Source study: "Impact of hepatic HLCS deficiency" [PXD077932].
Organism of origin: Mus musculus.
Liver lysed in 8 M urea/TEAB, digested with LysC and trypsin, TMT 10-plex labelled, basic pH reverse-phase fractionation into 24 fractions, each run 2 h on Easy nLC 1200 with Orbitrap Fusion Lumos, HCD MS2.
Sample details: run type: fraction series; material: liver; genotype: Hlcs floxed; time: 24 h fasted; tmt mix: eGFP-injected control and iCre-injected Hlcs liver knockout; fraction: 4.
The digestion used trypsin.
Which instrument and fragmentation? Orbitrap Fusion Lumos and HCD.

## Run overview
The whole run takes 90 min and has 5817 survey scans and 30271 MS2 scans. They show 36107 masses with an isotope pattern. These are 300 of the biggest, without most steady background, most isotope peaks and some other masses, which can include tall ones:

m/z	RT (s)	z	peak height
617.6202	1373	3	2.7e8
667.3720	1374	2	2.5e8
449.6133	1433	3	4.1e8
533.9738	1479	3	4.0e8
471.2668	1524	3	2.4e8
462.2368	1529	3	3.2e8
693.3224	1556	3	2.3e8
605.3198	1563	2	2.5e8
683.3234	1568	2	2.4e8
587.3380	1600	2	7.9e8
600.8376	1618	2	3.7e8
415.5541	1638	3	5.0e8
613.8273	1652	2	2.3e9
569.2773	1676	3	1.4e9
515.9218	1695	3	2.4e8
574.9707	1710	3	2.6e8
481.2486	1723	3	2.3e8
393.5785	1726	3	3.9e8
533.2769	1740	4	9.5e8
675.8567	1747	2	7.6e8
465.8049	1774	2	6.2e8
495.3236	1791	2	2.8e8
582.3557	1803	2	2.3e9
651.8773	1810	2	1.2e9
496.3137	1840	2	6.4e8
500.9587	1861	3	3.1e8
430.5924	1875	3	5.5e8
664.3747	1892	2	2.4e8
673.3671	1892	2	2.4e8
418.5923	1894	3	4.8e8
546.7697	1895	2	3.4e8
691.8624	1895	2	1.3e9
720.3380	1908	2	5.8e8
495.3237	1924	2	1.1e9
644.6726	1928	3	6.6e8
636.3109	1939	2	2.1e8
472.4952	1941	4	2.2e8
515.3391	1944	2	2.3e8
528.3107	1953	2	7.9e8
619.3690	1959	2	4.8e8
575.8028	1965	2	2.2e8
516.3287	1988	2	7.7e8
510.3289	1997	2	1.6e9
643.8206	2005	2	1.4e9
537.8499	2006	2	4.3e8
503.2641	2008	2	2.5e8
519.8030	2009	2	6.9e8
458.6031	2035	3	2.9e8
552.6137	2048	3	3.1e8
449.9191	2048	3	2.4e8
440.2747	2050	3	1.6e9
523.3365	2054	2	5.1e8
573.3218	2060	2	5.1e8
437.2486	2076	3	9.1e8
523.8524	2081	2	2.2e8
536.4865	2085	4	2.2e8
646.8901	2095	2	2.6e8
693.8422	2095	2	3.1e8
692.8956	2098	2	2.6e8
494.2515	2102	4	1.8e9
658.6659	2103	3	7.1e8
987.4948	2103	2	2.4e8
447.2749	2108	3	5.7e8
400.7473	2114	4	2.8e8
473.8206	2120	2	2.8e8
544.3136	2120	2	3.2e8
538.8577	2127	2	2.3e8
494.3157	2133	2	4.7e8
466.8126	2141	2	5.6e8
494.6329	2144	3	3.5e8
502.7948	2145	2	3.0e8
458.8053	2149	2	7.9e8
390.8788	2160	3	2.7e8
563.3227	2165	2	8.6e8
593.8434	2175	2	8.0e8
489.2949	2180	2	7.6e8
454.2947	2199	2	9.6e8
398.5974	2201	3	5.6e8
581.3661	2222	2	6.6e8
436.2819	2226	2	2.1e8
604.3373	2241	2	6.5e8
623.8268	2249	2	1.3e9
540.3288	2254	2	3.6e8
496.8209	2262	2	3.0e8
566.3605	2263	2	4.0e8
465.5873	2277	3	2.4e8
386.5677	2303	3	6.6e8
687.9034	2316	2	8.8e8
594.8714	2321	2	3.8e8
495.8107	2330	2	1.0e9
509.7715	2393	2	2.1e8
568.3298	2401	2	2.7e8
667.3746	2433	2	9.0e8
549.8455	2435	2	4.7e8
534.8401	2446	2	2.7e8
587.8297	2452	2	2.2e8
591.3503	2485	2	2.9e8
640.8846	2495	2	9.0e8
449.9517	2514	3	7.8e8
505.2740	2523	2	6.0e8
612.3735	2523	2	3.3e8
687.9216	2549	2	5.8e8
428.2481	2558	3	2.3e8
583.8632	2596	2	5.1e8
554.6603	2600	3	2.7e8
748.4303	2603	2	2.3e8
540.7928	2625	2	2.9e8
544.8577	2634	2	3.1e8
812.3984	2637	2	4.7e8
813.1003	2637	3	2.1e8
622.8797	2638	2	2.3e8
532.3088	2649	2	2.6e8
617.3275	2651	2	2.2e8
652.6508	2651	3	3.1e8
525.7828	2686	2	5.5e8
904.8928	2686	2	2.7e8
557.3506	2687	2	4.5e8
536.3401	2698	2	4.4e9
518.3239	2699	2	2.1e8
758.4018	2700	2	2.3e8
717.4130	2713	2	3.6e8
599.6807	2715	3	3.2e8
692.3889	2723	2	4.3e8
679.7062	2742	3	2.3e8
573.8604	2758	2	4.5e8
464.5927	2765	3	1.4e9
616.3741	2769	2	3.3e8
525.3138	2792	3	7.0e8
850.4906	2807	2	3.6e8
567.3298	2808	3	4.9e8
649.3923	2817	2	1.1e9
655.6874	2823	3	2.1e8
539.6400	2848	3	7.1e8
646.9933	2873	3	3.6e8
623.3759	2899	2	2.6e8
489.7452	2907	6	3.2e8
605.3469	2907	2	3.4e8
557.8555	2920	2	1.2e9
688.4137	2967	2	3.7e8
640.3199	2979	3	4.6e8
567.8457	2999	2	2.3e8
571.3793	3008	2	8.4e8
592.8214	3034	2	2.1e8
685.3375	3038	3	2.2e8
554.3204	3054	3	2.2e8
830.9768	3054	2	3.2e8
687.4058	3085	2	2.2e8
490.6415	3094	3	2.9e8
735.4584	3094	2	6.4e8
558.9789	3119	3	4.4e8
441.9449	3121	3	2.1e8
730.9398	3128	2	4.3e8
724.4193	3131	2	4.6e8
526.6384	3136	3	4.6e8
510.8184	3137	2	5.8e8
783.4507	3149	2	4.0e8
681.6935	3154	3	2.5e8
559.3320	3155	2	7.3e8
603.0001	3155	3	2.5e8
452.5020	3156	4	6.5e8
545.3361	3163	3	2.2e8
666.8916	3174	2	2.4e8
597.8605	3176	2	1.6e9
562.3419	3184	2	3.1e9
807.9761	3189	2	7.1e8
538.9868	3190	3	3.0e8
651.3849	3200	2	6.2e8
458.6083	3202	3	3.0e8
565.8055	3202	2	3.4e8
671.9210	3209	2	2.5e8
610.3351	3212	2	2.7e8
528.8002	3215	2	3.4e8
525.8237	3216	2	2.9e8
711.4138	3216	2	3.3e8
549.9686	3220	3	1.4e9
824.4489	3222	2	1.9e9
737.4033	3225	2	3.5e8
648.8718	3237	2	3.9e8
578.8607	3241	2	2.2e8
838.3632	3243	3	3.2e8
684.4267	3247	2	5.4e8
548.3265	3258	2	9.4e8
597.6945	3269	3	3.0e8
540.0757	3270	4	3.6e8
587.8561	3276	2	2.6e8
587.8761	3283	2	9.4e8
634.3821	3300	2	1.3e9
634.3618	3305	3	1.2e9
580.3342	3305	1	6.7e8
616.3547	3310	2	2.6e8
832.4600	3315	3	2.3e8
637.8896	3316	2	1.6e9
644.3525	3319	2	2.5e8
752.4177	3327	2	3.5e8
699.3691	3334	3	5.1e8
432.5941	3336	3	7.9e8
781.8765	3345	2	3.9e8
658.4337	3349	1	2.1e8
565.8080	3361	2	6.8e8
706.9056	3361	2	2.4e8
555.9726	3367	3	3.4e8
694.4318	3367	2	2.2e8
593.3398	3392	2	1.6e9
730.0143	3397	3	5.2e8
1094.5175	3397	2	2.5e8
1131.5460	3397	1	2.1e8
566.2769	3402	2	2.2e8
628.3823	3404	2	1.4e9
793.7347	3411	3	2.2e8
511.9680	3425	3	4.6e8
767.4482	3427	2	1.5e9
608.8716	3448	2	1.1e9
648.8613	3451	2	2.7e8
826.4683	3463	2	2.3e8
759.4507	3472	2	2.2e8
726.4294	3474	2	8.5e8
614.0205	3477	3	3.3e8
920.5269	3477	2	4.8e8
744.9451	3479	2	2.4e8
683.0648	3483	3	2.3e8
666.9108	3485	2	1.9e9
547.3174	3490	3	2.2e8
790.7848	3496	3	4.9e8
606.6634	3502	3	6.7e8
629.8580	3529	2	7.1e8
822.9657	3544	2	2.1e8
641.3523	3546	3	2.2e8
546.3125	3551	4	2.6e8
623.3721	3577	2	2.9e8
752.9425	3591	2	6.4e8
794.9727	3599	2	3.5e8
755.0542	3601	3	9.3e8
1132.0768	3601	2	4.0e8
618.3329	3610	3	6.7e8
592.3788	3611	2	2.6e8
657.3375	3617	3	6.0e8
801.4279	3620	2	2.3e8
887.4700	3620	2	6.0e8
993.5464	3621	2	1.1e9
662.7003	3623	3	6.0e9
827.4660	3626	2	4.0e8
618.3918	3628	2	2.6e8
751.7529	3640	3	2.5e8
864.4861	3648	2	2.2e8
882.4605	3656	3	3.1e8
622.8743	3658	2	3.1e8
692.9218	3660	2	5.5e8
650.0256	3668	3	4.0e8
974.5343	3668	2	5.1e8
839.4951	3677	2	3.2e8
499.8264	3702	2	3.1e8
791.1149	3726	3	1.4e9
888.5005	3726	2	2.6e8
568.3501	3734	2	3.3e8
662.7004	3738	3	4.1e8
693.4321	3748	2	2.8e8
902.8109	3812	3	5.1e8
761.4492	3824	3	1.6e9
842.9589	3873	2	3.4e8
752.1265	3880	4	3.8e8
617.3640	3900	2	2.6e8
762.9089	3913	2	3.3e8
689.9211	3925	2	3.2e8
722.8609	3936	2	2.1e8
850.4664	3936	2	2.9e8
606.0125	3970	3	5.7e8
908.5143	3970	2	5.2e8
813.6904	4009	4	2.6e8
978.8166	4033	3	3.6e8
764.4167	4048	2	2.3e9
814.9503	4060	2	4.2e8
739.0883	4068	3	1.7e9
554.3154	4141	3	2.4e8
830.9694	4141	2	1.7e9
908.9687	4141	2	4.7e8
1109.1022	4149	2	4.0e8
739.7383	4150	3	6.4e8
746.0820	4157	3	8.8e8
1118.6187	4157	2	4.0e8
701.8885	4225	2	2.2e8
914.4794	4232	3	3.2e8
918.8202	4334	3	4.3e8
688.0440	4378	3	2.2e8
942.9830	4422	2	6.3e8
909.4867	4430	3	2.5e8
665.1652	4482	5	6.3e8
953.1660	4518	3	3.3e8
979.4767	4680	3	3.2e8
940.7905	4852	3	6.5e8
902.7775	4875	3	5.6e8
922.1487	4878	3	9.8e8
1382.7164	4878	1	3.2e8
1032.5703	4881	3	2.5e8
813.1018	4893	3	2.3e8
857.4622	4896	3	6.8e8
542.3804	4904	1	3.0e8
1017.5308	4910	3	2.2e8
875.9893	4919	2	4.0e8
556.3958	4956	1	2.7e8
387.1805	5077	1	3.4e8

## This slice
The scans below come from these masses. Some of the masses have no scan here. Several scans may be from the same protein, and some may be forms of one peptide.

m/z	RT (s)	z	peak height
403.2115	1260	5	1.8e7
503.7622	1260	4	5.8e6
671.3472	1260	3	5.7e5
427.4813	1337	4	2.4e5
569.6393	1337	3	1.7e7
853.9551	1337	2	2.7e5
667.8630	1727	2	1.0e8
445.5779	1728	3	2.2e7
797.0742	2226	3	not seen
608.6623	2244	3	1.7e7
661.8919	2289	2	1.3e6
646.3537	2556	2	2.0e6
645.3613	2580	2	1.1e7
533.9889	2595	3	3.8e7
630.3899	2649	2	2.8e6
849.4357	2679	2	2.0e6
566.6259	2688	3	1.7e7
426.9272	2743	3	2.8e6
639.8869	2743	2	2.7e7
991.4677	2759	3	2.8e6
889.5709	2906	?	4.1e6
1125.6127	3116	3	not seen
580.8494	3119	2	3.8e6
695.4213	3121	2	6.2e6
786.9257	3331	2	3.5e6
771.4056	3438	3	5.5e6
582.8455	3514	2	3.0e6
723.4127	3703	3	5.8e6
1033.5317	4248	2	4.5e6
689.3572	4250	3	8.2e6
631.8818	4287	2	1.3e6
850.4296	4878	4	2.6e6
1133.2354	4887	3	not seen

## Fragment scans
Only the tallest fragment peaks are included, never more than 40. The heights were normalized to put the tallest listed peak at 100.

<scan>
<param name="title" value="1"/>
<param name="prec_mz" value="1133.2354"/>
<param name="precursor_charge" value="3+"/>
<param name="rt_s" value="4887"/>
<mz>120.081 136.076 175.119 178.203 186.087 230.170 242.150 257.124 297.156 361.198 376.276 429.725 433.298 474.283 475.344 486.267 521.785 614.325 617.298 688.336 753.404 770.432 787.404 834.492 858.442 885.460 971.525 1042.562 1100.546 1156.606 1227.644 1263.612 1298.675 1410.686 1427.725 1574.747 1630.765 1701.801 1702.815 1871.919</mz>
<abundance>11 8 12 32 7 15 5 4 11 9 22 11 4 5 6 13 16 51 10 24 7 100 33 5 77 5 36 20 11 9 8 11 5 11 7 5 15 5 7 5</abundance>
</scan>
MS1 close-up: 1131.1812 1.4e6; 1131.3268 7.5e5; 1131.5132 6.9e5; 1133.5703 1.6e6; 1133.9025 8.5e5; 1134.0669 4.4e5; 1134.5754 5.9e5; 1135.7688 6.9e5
Explained peaks:
y_1 175.119
y_2 361.198
y_3 474.283
y_6 770.432
y_7 885.460
y_9 1100.546
y_10 1263.612
y_11 1410.686
y_13 1630.765
y_14 1701.801
y_16 1871.919
b_3 617.298
b_4 688.336
b_5 787.404
b_6 858.442
b_7 971.525
b_8 1042.562
b_9 1156.606
b_10 1227.644
b_11 1298.675
b_12 1427.725
y_6-NH3 753.404
internal AN 186.087
internal QI 242.150
internal ANA 257.124
internal PAQ 297.156
immonium F 120.081
immonium Y 136.076
cleaved tag 230.170
y_14 isotope 1702.815
Matches:
1. (tmt)-EEEAVAIANAAEVGLAGYFYSQDPAQIWR (firm)

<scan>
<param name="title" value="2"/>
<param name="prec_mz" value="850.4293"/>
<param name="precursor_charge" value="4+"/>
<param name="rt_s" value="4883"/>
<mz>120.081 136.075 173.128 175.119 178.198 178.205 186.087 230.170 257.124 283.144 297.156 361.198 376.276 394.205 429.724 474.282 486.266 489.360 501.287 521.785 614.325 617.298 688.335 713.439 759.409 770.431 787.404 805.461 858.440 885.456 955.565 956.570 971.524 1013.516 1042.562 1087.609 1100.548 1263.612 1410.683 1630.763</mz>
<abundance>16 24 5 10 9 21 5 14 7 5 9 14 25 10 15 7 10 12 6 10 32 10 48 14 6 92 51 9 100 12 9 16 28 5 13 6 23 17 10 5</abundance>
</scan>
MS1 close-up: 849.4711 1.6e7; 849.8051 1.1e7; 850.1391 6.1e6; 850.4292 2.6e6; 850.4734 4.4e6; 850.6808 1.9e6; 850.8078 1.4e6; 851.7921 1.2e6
Explained peaks:
y_1 175.119
y_2 361.198
y_3 474.282
y_6 770.431
y_7 885.456
y_8 1013.516
y_9 1100.548
y_10 1263.612
y_11 1410.683
y_13 1630.763
b_3 617.298
b_4 688.335
b_5 787.404
b_6 858.440
b_7 971.524
b_8 1042.562
a_5 759.409
internal AN 186.087
internal ANA 257.124
internal PAQ 297.156
immonium F 120.081
immonium Y 136.075
cleaved tag 230.170
Matches:
1. (tmt)-EEEAVAIANAAEVGLAGYFYSQDPAQIWR picked at isotope +1 (firm)

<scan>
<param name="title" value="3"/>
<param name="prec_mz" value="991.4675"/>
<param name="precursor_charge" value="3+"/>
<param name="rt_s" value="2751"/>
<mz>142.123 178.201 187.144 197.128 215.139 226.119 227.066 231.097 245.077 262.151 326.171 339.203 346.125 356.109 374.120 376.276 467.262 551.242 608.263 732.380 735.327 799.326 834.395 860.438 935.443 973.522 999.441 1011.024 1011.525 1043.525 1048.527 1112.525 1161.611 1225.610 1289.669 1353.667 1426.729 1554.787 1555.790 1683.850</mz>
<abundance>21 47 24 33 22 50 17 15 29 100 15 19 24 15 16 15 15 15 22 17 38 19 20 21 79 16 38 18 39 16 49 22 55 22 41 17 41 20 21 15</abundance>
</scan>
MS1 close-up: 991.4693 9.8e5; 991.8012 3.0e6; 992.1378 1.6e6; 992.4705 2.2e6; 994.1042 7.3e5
Explained peaks:
y_2 262.151
y_5 551.242
y_7 799.326
y_9 999.441
y_10 1112.525
y_11 1225.610
y_12 1353.667
b_2 215.139
y_7-CH4SO 735.327
y_8-CH4SO 834.395
y_9-CH4SO 935.443
y_10-CH4SO 1048.527
y_11-CH4SO 1161.611
y_12-CH4SO 1289.669
y_13-CH4SO 1426.729
y_14-CH4SO 1554.787
b_2-H2O 197.128
b_3-H2O 326.171
a_2 187.144
internal PQL 339.203
internal TED 346.125
internal EDE-H2O 356.109
internal EDE 374.120
internal PQLQ 467.262
internal PQLQQH 732.380
y_14-CH4SO isotope 1555.790
Matches:
1. LTEDEEGNPQLQQHQLITVTM(ox)SSDSR (good)

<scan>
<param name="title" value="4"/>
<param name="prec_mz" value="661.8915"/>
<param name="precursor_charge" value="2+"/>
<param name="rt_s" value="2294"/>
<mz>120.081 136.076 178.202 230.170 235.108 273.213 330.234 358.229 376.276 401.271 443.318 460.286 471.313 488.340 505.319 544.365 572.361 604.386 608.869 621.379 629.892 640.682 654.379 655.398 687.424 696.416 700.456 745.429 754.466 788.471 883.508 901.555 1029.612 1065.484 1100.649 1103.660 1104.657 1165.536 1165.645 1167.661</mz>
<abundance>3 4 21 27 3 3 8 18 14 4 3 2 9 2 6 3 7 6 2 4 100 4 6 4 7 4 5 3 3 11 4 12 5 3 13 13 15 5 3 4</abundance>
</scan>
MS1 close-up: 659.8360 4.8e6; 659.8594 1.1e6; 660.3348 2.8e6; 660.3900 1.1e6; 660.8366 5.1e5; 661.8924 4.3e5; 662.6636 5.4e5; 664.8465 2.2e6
Explained peaks:
y_1 376.276
y_2 505.319
y_3 604.386
b_1 358.229
b_2 471.313
b_3 572.361
y_4-CH4SO 687.424
y_5-CH4SO 788.471
y_6-CH4SO 901.555
b_4-CH4SO 655.398
b_5-CH4SO 754.466
b_6-CH4SO 883.508
a_1 330.234
a_2 443.318
a_3 544.365
prec-CH4SO²⁺ 629.892
cleaved tag 230.170
Matches:
1. (tmt)-QLTM(ox)VEK(tmt) (firm)

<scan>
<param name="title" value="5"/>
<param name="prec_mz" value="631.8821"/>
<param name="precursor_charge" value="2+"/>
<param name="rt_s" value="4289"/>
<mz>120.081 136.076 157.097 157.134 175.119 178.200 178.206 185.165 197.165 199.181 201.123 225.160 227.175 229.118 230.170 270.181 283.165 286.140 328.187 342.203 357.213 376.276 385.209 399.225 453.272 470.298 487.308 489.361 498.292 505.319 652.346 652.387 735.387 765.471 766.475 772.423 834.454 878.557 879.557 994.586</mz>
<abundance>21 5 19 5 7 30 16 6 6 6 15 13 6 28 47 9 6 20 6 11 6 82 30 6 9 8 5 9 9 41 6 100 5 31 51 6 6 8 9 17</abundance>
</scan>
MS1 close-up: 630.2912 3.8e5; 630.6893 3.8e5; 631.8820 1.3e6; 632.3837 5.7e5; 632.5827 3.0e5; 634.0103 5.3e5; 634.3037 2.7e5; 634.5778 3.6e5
Explained peaks:
y_1 376.276
y_2 505.319
y_3 652.387
y_4 765.471
y_5 878.557
b_2 157.097
b_3 270.181
b_4 385.209
b_5 498.292
y_2-H2O 487.308
a_4 357.213
a_5 470.298
internal LI-CO 199.181
internal ID-CO 201.123
internal LI 227.175
internal ID 229.118
internal VID 328.187
internal IDL 342.203
immonium F 120.081
cleaved tag 230.170
y_5 isotope 879.557
Matches:
1. GVIDLIFEK(tmt) (firm)

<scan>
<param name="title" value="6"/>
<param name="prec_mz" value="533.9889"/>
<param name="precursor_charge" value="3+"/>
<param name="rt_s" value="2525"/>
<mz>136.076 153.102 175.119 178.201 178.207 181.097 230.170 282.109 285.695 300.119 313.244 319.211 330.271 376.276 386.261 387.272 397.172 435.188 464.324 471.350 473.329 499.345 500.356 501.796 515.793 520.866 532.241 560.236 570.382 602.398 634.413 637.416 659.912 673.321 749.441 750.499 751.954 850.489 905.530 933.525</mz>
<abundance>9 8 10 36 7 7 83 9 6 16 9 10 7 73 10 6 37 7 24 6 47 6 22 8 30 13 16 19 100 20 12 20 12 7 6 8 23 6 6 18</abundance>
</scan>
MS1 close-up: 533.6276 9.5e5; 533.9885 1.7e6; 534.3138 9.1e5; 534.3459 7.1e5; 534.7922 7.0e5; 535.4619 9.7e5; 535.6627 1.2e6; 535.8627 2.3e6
Explained peaks: nothing assigned
Matches: no reliable match

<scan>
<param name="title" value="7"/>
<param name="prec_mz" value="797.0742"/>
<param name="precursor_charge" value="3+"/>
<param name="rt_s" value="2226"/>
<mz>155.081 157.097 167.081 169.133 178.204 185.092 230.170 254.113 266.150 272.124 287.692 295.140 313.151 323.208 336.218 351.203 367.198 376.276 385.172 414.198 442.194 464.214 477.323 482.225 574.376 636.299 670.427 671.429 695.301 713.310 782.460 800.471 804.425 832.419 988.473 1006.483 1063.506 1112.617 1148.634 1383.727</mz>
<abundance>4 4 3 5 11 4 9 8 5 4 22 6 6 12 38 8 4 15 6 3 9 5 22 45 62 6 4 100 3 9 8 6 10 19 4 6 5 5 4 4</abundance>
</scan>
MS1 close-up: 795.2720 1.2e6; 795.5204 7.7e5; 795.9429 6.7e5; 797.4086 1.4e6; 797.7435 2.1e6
Explained peaks:
y_1 376.276
y_2 477.323
y_3 574.376
y_3²⁺ 287.692
y_4 671.429
y_4²⁺ 336.218
y_5 800.471
y_8 1112.617
y_11 1383.727
b_3 272.124
b_11 1006.483
y_5-H2O 782.460
b_3-H2O 254.113
b_11-H2O 988.473
internal PG 155.081
internal SP-CO 157.097
internal SP-H2O 167.081
internal SP 185.092
internal PPA 266.150
internal PSQ-H2O 295.140
internal PSQ 313.151
internal PGPV 351.203
internal PPAT 367.198
internal PATD 385.172
internal PSQE 442.194
internal PPATD 482.225
internal PSQEPP 636.299
cleaved tag 230.170
Matches:
1. SSPPATDPGPVPSSPSQEPPTK(tmt) (good)
2. SSPPATDGPPVPSSPSQEPPTK(tmt) (speculative)

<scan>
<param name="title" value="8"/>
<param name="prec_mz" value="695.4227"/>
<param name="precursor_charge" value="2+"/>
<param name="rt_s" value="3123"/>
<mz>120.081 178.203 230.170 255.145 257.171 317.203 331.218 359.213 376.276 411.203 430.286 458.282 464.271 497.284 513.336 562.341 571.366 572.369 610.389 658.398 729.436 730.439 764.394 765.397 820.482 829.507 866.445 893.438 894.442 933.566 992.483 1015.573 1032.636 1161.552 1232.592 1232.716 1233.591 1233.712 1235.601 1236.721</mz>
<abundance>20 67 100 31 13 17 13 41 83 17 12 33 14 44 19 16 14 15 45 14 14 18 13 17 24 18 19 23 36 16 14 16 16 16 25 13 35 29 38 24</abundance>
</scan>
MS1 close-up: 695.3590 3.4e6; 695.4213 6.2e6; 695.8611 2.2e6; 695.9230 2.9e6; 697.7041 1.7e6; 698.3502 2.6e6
Explained peaks:
y_1 376.276
y_3 562.341
b_1 359.213
b_2 458.282
b_3 571.366
b_4 658.398
b_5 729.436
a_1 331.218
a_2 430.286
cleaved tag 230.170
Matches:
1. (tmt)-EVISAVADK(tmt) (firm)

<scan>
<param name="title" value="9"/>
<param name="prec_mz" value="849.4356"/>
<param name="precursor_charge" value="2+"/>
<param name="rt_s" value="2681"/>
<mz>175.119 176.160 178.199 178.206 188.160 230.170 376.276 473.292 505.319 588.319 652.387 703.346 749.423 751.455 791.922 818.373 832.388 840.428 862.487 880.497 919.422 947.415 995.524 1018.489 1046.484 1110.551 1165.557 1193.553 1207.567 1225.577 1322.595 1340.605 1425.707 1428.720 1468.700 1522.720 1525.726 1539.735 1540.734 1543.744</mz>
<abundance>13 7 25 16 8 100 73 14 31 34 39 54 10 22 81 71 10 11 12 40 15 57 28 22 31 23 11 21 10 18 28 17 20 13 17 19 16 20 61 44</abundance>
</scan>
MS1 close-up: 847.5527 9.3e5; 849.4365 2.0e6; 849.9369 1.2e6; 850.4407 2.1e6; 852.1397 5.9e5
Explained peaks:
y_1 376.276
y_2 505.319
y_3 652.387
y_4 751.455
y_5 880.497
y_6 995.524
y_7 1110.551
y_8 1225.577
y_9²⁺ 791.922
b_2 473.292
b_3 588.319
b_4 703.346
b_5 818.373
b_6 947.415
b_7 1046.484
b_8 1193.553
b_9 1322.595
y_5-H2O 862.487
y_8-H2O 1207.567
a_6 919.422
a_7 1018.489
a_8 1165.557
prec-H2O²⁺ 840.428
cleaved tag 230.170
Matches:
1. DK(tmt)DDDEVFEK(tmt) (firm)

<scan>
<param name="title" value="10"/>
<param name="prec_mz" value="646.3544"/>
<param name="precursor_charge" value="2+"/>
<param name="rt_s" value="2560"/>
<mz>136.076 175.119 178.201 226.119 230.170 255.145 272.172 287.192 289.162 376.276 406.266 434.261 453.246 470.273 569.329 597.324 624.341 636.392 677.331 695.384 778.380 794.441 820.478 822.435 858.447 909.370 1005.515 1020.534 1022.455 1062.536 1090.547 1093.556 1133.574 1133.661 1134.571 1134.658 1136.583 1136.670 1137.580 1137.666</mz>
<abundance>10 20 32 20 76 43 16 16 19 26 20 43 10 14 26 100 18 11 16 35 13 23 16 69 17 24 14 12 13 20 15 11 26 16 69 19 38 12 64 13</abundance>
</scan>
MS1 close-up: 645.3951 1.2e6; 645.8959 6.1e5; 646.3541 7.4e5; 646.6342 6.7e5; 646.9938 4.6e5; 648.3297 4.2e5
Explained peaks:
y_1 175.119
y_2 272.172
y_4 470.273
y_6 695.384
y_7 858.447
y_8 1005.515
b_1 287.192
b_2 434.261
b_3 597.324
b_5 822.435
b_7 1020.534
y_2-NH3 255.145
y_4-NH3 453.246
a_2 406.266
a_3 569.329
a_5 794.441
internal PQ 226.119
immonium Y 136.076
cleaved tag 230.170
Matches:
1. (tmt)-GFYPQPTPR (firm)

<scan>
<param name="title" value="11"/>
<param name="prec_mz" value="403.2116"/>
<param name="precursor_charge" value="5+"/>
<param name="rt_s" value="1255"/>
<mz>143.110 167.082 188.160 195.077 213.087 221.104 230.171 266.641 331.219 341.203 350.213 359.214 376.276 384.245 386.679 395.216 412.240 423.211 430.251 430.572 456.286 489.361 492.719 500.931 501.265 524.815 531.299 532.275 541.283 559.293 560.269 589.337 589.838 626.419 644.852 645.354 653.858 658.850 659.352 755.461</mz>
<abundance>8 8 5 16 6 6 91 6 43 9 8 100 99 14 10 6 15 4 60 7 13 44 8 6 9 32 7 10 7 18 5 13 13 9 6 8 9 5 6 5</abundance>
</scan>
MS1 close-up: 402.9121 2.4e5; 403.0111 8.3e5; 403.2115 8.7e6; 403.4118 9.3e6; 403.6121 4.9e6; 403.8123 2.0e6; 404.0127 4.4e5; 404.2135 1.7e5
Explained peaks:
y_1 376.276
y_2 489.361
y_3 626.419
y_4 755.461
y_5²⁺ 456.286
y_6²⁺ 524.815
y_6³⁺ 350.213
y_7²⁺ 589.337
y_8²⁺ 653.858
b_1 359.214
b_2 430.251
b_3 559.293
y_8-H2O²⁺ 644.852
b_2-H2O 412.240
b_3-H2O 541.283
a_1 331.219
a_3 531.299
internal EHR 423.211
internal HREH 560.269
cleaved tag 230.171
y_7²⁺ isotope 589.838
y_8-H2O²⁺ isotope 645.354
Matches:
1. (tmt)-EAEM(ox)EEHREHIK(tmt) (firm)

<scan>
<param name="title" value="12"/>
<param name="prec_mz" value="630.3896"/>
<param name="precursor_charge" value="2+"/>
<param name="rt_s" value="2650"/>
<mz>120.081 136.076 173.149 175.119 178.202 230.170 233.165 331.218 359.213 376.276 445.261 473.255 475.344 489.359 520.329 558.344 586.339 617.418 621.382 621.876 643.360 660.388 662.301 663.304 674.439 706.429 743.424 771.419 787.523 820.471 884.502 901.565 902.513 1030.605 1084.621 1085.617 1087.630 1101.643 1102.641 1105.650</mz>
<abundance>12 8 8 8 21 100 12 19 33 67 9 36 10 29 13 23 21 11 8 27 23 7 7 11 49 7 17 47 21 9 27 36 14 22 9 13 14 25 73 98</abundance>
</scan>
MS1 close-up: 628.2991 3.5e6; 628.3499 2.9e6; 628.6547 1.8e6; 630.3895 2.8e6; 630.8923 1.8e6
Explained peaks:
y_1 376.276
y_2 489.359
y_3 617.418
y_4 674.439
y_5 787.523
y_6 901.565
b_1 359.213
b_2 473.255
b_3 586.339
b_4 643.360
b_5 771.419
b_6 884.502
a_1 331.218
a_2 445.261
a_3 558.344
a_5 743.424
prec-H2O²⁺ 621.382
prec-NH3²⁺ 621.876
cleaved tag 230.170
Matches:
1. (tmt)-ENLGQLK(tmt) (good)

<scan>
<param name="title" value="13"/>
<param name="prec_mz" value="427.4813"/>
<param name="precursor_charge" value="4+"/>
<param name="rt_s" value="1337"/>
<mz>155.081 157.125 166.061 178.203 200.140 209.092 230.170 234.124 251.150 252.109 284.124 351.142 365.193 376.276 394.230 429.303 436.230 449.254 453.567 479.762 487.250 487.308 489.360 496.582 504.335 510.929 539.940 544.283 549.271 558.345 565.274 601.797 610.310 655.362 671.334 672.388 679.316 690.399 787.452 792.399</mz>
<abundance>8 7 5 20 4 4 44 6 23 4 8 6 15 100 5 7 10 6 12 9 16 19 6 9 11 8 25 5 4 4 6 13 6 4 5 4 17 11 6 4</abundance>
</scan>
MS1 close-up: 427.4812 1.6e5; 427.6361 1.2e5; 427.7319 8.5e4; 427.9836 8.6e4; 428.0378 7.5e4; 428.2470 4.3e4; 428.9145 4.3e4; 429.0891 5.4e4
Explained peaks:
y_1 376.276
y_2 504.335
y_4 690.399
y_5 787.452
y_5²⁺ 394.230
b_2 251.150
b_3 365.193
b_4 436.230
b_5 565.274
b_6 679.316
b_7 792.399
y_2-NH3 487.308
y_4-H2O 672.388
y_6-H2O²⁺ 449.254
internal PG 155.081
internal HN 252.109
internal PGE 284.124
cleaved tag 230.170
Matches:
1. IHNAENIQPGEQK(tmt) (firm)

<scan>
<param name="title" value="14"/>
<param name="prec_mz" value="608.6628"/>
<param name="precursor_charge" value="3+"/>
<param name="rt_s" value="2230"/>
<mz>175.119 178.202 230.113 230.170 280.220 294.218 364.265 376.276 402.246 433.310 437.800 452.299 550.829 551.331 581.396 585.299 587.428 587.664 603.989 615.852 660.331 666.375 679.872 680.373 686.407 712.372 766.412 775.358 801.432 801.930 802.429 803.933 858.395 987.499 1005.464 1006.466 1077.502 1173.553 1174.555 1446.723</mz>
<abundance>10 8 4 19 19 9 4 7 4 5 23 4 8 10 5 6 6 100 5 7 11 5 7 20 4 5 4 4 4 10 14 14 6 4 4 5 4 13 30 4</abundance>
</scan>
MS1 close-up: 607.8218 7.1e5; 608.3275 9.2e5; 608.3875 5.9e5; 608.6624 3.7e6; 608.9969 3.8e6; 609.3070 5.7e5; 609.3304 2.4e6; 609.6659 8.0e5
Explained peaks:
y_1 175.119
y_3 402.246
y_5 660.331
y_6 775.358
b_1 587.428
b_1²⁺ 294.218
y_7-CH4SO 858.395
y_8-CH4SO 1005.464
y_10-CH4SO 1173.553
cleaved tag 230.170
y_8-CH4SO isotope 1006.466
Matches:
1. (tmt)-K(tmt)PAFM(ox)DEEVQR (good)

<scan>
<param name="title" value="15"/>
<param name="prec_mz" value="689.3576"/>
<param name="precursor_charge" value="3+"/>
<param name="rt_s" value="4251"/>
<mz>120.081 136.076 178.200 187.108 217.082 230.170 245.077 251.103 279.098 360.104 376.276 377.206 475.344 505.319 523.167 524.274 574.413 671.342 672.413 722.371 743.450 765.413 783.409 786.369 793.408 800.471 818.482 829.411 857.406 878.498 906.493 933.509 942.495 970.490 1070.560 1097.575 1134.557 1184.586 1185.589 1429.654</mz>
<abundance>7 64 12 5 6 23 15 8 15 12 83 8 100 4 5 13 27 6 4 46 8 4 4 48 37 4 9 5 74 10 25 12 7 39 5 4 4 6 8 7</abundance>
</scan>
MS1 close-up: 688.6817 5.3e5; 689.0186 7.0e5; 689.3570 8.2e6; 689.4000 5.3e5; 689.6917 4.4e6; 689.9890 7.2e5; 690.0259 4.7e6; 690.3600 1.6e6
Explained peaks:
y_1 376.276
y_2 475.344
y_3 574.413
y_5 818.482
y_6 933.509
b_1 377.206
b_2 524.274
b_3 671.342
b_4 786.369
b_5 857.406
b_6 970.490
y_4-NH3 672.413
y_5-H2O 800.471
b_4-CH4SO 722.371
b_5-CH4SO 793.408
b_6-CH4SO 906.493
b_8-CH4SO 1184.586
a_5 829.411
a_6 942.495
internal DE-CO 217.082
internal DE 245.077
internal YD-CO 251.103
internal YD 279.098
internal DED 360.104
internal YDED 523.167
immonium F 120.081
immonium Y 136.076
cleaved tag 230.170
b_8-CH4SO isotope 1185.589
Matches:
1. (tmt)-M(ox)FFDALYDEDVVK(tmt) (firm)

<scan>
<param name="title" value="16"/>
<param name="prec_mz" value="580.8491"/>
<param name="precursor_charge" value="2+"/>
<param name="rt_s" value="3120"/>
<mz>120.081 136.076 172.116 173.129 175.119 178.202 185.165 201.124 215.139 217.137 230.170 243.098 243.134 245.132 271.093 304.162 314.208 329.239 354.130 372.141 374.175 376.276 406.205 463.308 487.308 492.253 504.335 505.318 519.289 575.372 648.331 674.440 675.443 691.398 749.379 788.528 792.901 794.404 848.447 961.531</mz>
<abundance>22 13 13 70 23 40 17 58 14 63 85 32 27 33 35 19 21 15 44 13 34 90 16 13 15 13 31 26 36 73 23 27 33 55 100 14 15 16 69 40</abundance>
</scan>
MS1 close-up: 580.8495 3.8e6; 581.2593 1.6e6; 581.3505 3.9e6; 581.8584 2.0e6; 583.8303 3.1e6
Explained peaks:
y_1 376.276
y_2 504.335
y_3 575.372
y_4 674.440
b_2 245.132
b_3 374.175
y_2-NH3 487.308
a_2 217.137
cleaved tag 230.170
Matches:
1. MLELVAQK(tmt) (firm)

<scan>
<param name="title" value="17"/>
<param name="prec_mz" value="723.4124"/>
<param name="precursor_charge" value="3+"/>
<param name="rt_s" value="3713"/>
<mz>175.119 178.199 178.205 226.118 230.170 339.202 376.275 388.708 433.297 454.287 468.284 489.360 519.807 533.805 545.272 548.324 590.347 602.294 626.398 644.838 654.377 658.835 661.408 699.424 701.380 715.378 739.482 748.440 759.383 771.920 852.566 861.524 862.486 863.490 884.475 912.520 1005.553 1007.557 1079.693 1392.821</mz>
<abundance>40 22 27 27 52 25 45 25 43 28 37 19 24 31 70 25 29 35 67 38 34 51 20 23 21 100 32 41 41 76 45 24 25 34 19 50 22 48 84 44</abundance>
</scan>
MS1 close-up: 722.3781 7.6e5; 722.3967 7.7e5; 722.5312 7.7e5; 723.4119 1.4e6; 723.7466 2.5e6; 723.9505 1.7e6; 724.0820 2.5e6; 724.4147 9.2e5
Explained peaks:
y_1 175.119
y_5 626.398
y_6 739.482
y_7 852.566
y_9 1079.693
y_12 1392.821
y_16²⁺ 912.520
b_5²⁺ 388.708
b_8²⁺ 545.272
b_9²⁺ 602.294
b_10²⁺ 658.835
b_11²⁺ 715.378
b_12²⁺ 771.920
b_14²⁺ 884.475
b_5-NH3 759.383
internal PQ 226.118
internal IPQ 339.202
cleaved tag 230.170
Matches:
1. (tmt)-DSTSRPTDNILIPQLIR (firm)

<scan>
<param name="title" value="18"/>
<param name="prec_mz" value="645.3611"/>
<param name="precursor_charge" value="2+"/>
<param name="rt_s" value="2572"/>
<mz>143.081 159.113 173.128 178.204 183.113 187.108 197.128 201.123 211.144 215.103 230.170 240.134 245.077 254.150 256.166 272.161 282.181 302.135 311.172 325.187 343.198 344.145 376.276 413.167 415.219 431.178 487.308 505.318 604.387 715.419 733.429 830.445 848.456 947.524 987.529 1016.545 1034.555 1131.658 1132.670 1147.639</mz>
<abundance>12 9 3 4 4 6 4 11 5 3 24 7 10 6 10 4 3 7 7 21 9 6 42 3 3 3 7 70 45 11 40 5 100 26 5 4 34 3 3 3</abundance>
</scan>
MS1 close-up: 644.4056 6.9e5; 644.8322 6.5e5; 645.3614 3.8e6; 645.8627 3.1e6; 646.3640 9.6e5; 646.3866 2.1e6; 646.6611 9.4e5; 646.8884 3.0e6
Explained peaks:
y_1 376.276
y_2 505.318
y_3 604.387
y_4 733.429
y_5 848.456
y_6 947.524
y_7 1034.555
y_8 1147.639
b_2 143.081
b_3 256.166
b_4 343.198
y_2-H2O 487.308
y_4-H2O 715.419
y_5-H2O 830.445
y_7-H2O 1016.545
b_4-H2O 325.187
internal SV-CO 159.113
internal LS-CO 173.128
internal LS-H2O 183.113
internal SV 187.108
internal LS 201.123
internal VD 215.103
internal DE 245.077
internal ALS-H2O 254.150
internal ALS 272.161
internal SVD 302.135
internal VDE 344.145
internal LSVD 415.219
internal SVDE 431.178
cleaved tag 230.170
Matches:
1. AALSVDEVEK(tmt) (firm)

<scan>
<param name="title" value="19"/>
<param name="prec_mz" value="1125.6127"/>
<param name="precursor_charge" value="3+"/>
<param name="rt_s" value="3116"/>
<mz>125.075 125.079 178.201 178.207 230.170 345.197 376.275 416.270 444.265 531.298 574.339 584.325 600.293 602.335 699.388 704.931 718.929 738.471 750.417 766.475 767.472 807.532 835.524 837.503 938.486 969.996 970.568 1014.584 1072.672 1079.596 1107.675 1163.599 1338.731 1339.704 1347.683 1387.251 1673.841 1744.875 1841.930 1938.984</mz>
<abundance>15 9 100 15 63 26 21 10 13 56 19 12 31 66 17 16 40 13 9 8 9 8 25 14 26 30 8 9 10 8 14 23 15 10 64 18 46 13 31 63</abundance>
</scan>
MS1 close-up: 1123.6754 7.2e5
Explained peaks:
y_5 600.293
y_8 938.486
y_10 1163.599
y_12 1347.683
y_15 1673.841
y_16 1744.875
y_17 1841.930
y_18 1938.984
y_18²⁺ 969.996
y_23²⁺ 1338.731
y_24²⁺ 1387.251
b_1 345.197
b_2 444.265
b_3 531.298
b_4 602.335
b_5 699.388
b_9 1079.596
b_10²⁺ 718.929
b_16²⁺ 1014.584
b_4-H2O 584.325
a_2 416.270
a_4 574.339
internal PPVSK(tmt) 738.471
internal PPPVSK(tmt) 835.524
cleaved tag 230.170
Matches:
1. (tmt)-DVSAPPPVSK(tmt)PPAPTQPSPQPQIPC(cam)PAR (firm)

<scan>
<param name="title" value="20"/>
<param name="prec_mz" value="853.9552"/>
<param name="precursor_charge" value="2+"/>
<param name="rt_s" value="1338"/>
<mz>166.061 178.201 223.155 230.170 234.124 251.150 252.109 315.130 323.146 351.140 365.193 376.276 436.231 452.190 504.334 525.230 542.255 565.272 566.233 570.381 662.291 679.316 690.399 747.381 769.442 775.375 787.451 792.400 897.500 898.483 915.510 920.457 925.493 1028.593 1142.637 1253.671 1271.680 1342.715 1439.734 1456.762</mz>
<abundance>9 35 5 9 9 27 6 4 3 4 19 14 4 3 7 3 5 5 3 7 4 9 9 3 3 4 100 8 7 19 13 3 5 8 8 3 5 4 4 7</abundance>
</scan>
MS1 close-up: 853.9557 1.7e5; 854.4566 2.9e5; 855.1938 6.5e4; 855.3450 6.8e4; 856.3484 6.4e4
The same neutral mass as scan 13, at another charge and at about the same time. Recurring here: scan 13's b_4, b_5, b_6, b_7, y_1, y_2, y_4 and y_5.
Explained peaks:
y_1 376.276
y_2 504.334
y_4 690.399
y_5 787.451
y_6 915.510
y_7 1028.593
y_8 1142.637
y_9 1271.680
y_10 1342.715
y_11 1456.762
b_2 251.150
b_3 365.193
b_4 436.231
b_5 565.272
b_6 679.316
b_7 792.400
b_8 920.457
y_5-H2O 769.442
y_6-H2O 897.500
y_6-NH3 898.483
y_9-H2O 1253.671
y_11-NH3 1439.734
b_6-NH3 662.291
b_7-NH3 775.375
a_2 223.155
internal HN 252.109
internal NAE 315.130
internal HNA 323.146
internal HNAE 452.190
cleaved tag 230.170
Matches:
1. IHNAENIQPGEQK(tmt) (firm)

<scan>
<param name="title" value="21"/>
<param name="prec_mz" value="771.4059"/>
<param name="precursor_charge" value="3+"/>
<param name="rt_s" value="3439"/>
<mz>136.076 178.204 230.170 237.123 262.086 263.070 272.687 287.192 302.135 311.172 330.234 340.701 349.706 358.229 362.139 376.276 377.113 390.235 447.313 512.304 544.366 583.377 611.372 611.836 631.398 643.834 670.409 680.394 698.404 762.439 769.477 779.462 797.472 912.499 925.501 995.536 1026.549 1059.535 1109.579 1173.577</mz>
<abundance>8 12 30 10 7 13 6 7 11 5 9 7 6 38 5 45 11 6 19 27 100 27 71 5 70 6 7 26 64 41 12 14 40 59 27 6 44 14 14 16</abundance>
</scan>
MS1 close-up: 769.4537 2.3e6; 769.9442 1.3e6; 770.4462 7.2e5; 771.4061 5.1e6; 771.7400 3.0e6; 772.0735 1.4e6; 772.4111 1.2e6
Explained peaks:
y_1 376.276
y_2 447.313
y_3 544.366
y_3²⁺ 272.687
y_4 631.398
y_5 762.439
y_6 925.501
y_7 1026.549
b_1 287.192
b_2 358.229
b_4 512.304
b_5 611.372
b_6 698.404
b_7 797.472
b_8 912.499
b_9 1059.535
b_10 1173.577
b_6-H2O 680.394
b_7-H2O 779.462
b_9-CH4SO 995.536
b_10-CH4SO 1109.579
a_2 330.234
a_5 583.377
a_6 670.409
a_7 769.477
internal M(ox)N 262.086
internal DM(ox) 263.070
internal SVD 302.135
internal VDM(ox) 362.139
internal DM(ox)N 377.113
immonium Y 136.076
cleaved tag 230.170
Matches:
1. (tmt)-GAPGVSVDM(ox)NITYMSPAK(tmt) (firm)

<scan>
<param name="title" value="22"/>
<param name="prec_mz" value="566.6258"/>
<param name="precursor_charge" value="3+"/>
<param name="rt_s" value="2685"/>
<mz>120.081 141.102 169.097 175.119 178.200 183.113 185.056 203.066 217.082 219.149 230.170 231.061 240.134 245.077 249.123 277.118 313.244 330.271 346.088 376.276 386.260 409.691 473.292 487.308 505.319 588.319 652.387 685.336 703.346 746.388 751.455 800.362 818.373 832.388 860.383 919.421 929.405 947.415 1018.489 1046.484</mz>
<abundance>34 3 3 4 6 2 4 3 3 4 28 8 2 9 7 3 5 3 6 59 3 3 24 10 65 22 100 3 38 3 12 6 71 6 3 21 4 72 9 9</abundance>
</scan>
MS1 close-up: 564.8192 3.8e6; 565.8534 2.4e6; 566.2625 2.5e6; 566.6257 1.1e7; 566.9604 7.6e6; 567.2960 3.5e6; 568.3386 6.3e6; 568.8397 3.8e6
The same neutral mass as scan 9, in a different charge state and at about the same time. Recurring here: scan 9's b_4, b_5, b_6, b_7, y_1, y_2, y_3 and y_4.
Explained peaks:
y_1 376.276
y_2 505.319
y_3 652.387
y_4 751.455
b_2 473.292
b_3 588.319
b_4 703.346
b_5 818.373
b_5²⁺ 409.691
b_6 947.415
b_7 1046.484
y_2-H2O 487.308
b_4-H2O 685.336
b_5-H2O 800.362
b_6-H2O 929.405
a_6 919.421
a_7 1018.489
internal DD-CO 203.066
internal DE-CO 217.082
internal DD 231.061
internal DE 245.077
internal FE-CO 249.123
internal FE 277.118
internal DDD 346.088
immonium F 120.081
cleaved tag 230.170
Matches:
1. DK(tmt)DDDEVFEK(tmt) (firm)

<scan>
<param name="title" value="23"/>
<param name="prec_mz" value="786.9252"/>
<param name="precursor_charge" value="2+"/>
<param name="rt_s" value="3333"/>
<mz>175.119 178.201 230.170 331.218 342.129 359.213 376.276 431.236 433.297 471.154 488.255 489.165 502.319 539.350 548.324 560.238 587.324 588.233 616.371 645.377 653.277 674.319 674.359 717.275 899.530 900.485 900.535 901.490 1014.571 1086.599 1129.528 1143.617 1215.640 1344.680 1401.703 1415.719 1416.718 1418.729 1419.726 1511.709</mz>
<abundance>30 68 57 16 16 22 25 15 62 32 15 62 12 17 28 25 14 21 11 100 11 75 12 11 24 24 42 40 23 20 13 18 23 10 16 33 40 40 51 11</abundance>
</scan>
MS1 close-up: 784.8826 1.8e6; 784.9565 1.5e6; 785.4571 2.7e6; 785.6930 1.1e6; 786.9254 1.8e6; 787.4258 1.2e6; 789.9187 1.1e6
Explained peaks:
y_1 175.119
y_3 431.236
y_7 899.530
b_1 359.213
b_2 488.255
b_4 674.319
b_6 900.485
a_1 331.218
cleaved tag 230.170
Matches:
1. (tmt)-EEADLLLEQQR (firm)

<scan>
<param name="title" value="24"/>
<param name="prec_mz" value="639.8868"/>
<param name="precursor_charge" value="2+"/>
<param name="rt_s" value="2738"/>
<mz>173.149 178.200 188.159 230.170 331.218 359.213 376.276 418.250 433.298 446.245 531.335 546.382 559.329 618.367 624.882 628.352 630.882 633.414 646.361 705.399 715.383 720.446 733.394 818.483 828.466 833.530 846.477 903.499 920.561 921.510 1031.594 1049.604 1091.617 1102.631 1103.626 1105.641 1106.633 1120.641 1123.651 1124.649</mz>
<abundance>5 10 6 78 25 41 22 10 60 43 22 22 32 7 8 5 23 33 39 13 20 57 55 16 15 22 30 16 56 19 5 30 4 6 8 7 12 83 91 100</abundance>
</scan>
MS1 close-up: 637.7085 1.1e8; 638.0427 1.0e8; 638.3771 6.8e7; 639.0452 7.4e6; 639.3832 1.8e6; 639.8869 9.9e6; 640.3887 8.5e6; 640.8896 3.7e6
Explained peaks:
y_1 376.276
y_2 433.298
y_3 546.382
y_4 633.414
y_5 720.446
y_6 833.530
y_7 920.561
b_1 359.213
b_2 446.245
b_3 559.329
b_4 646.361
b_5 733.394
b_6 846.477
b_7 903.499
b_4-H2O 628.352
b_5-H2O 715.383
b_6-H2O 828.466
a_1 331.218
a_2 418.250
a_3 531.335
a_4 618.367
a_5 705.399
a_6 818.483
prec-H2O²⁺ 630.882
cleaved tag 230.170
Matches:
1. (tmt)-ESLSSIGK(tmt) (firm)

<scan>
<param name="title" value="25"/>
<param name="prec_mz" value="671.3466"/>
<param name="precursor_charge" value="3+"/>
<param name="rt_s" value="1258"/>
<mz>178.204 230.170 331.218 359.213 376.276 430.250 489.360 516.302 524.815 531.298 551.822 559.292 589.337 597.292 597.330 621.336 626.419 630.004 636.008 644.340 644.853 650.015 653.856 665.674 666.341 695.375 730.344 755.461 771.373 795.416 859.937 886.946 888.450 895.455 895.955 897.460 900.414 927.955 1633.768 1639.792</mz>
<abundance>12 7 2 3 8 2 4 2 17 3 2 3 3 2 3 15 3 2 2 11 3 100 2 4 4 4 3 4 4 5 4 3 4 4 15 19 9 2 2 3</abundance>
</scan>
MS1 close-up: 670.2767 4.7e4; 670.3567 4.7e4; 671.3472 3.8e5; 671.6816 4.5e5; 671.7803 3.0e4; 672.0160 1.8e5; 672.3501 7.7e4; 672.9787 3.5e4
Same neutral mass as scan 11, at another charge and at about the same time. Shared peaks include that scan's b_3, y_1, y_2, y_3, y_4, y_6²⁺, y_7²⁺ and y_8²⁺.
Explained peaks:
y_1 376.276
y_2 489.360
y_3 626.419
y_4 755.461
y_6²⁺ 524.815
y_7²⁺ 589.337
y_8²⁺ 653.856
b_1 359.213
b_2 430.250
b_3 559.292
y_6-NH3²⁺ 516.302
y_8-H2O²⁺ 644.853
b_5-CH4SO 771.373
b_6-CH4SO 900.414
a_1 331.218
a_3 531.298
prec-CH4SO³⁺ 650.015
prec-NH3³⁺ 665.674
cleaved tag 230.170
Matches:
1. (tmt)-EAEM(ox)EEHREHIK(tmt) (firm)

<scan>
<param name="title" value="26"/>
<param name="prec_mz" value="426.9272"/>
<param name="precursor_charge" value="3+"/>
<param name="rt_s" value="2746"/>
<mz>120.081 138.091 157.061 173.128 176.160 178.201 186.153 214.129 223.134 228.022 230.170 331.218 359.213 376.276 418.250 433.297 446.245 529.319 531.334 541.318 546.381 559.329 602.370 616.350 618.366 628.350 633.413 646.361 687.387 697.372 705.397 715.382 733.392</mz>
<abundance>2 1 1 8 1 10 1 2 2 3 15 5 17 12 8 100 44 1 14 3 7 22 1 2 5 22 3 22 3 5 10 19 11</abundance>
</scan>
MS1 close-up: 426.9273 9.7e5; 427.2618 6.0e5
The same neutral mass as scan 24, in a different charge state and at about the same time. Recurring here: scan 24's b_2, b_3, b_4, b_5, y_1, y_2, y_3 and y_4.
Explained peaks:
y_1 376.276
y_2 433.297
y_3 546.381
y_4 633.413
b_1 359.213
b_2 446.245
b_3 559.329
b_4 646.361
b_5 733.392
b_3-H2O 541.318
b_4-H2O 628.350
b_5-H2O 715.382
a_1 331.218
a_2 418.250
a_3 531.334
a_4 618.366
a_5 705.397
cleaved tag 230.170
Matches:
1. (tmt)-ESLSSIGK(tmt) (firm)

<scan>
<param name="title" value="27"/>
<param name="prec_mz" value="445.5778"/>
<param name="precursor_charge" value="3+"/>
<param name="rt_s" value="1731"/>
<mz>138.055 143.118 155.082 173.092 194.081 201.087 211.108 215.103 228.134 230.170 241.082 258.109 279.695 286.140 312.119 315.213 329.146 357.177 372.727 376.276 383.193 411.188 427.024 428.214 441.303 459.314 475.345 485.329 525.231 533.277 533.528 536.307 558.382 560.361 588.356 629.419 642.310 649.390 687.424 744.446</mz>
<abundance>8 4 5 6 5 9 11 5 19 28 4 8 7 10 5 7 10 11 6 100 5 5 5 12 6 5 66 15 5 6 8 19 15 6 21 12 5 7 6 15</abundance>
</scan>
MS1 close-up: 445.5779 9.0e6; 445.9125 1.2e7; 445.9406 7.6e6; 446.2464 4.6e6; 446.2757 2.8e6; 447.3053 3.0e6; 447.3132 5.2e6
Explained peaks:
y_1 376.276
y_2 475.345
b_2 228.134
b_3 357.177
b_4 428.214
b_6 642.310
y_3-CH4SO 558.382
y_4-CH4SO 629.419
y_5-CH4SO 744.446
b_2-NH3 211.108
b_4-NH3 411.188
internal EA-CO 173.092
internal EA 201.087
internal VD 215.103
internal QE 258.109
internal AVD 286.140
internal QEA 329.146
cleaved tag 230.170
Matches:
1. VQEAVDAM(ox)VK(tmt) (firm)

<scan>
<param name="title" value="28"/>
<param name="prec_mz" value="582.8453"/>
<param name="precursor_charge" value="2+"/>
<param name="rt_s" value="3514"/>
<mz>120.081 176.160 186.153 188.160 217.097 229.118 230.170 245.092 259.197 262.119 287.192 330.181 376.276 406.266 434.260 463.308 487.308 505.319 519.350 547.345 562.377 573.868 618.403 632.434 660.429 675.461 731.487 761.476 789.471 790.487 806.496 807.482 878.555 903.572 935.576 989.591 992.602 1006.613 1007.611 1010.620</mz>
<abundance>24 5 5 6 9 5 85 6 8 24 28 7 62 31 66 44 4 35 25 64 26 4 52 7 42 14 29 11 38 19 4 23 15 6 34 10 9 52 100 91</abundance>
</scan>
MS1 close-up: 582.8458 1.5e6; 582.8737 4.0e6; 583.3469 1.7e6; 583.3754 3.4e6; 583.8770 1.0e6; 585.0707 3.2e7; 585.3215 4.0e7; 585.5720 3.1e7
Explained peaks:
y_1 376.276
y_2 463.308
y_3 562.377
y_4 675.461
y_5 790.487
y_6 903.572
b_2 262.119
b_2-NH3 245.092
immonium F 120.081
cleaved tag 230.170
Matches:
1. FNIDLVSK(tmt) (firm)

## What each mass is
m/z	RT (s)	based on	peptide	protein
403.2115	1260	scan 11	(tmt)-EAEM(ox)EEHREHIK(tmt)	Eif4g1
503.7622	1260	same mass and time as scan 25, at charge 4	(tmt)-EAEM(ox)EEHREHIK(tmt)	Eif4g1
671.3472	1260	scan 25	(tmt)-EAEM(ox)EEHREHIK(tmt)	Eif4g1
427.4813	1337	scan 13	IHNAENIQPGEQK(tmt)	Eif4g1
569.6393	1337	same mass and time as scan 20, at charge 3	IHNAENIQPGEQK(tmt)	Eif4g1
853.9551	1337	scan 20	IHNAENIQPGEQK(tmt)	Eif4g1
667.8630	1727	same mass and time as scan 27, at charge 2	VQEAVDAM(ox)VK(tmt)	Fam136a
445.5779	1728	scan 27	VQEAVDAM(ox)VK(tmt)	Fam136a
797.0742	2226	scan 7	SSPPATDPGPVPSSPSQEPPTK(tmt)	Ubxn1
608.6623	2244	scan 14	(tmt)-K(tmt)PAFM(ox)DEEVQR	Mrps22
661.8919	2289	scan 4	(tmt)-QLTM(ox)VEK(tmt)	Chm
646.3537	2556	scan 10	(tmt)-GFYPQPTPR	Hsd17b2
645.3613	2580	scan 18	AALSVDEVEK(tmt)	Eif4g1
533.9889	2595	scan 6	unassigned	-
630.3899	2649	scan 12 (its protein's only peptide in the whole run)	(tmt)-ENLGQLK(tmt)	Ifih1 (rests on one peptide)
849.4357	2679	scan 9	DK(tmt)DDDEVFEK(tmt)	Eif4g1
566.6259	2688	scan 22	DK(tmt)DDDEVFEK(tmt)	Eif4g1
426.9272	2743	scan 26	(tmt)-ESLSSIGK(tmt)	Fam136a
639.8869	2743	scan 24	(tmt)-ESLSSIGK(tmt)	Fam136a
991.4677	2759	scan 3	LTEDEEGNPQLQQHQLITVTM(ox)SSDSR	Pdhx
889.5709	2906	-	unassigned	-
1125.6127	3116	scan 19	(tmt)-DVSAPPPVSK(tmt)PPAPTQPSPQPQIPC(cam)PAR	Pdhx
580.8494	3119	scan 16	MLELVAQK(tmt)	Ubxn1
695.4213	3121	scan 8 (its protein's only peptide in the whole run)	(tmt)-EVISAVADK(tmt)	Rapgef4 (rests on one peptide)
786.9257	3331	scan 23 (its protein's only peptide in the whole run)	(tmt)-EEADLLLEQQR	Kif1b (or a close relative) (rests on one peptide)
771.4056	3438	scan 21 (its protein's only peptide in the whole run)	(tmt)-GAPGVSVDM(ox)NITYMSPAK(tmt)	Acot13 (rests on one peptide)
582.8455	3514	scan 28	FNIDLVSK(tmt)	Chm (or a close relative)
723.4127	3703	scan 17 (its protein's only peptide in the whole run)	(tmt)-DSTSRPTDNILIPQLIR	Sec63 (rests on one peptide)
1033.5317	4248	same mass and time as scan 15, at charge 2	(tmt)-M(ox)FFDALYDEDVVK(tmt)	Eif4g1
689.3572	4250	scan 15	(tmt)-M(ox)FFDALYDEDVVK(tmt)	Eif4g1
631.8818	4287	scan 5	GVIDLIFEK(tmt)	Eif4g1
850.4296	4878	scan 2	(tmt)-EEEAVAIANAAEVGLAGYFYSQDPAQIWR picked at isotope +1	Aldh5a1
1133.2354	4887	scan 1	(tmt)-EEEAVAIANAAEVGLAGYFYSQDPAQIWR	Aldh5a1

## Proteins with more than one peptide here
- Scans 3 and 19: 2 peptides of Pyruvate dehydrogenase protein X component, mitochondrial (Pdhx, Q8BKZ9). These scans cover residues 146-173 and 451-476 of its 501 residues.
- Scans 4 and 28: 2 peptides of Rab proteins geranylgeranyltransferase component A 1 (Chm, Q9QXG2). These scans cover residues 239-246 and 298-304 of its 665 residues. 1 of the peptides could also come from a close relative.
- Scans 5, 9, 11, 13, 15, 18, 20, 22 and 25: 6 peptides of Eukaryotic translation initiation factor 4 gamma 1 (Eif4g1, Q6NZJ6). These scans cover residues 585-597, 800-808, 858-867, 1012-1023, 1235-1244 and 1544-1556 of its 1600 residues.
- Scans 7 and 16: 2 peptides of UBX domain-containing protein 1 (Ubxn1, Q922Y1). These scans cover residues 98-105 and 187-208 of its 297 residues.
- Scans 24, 26 and 27: 2 peptides of Protein FAM136A (Fam136a, Q9CR98). These scans cover residues 9-18 and 131-138 of its 138 residues.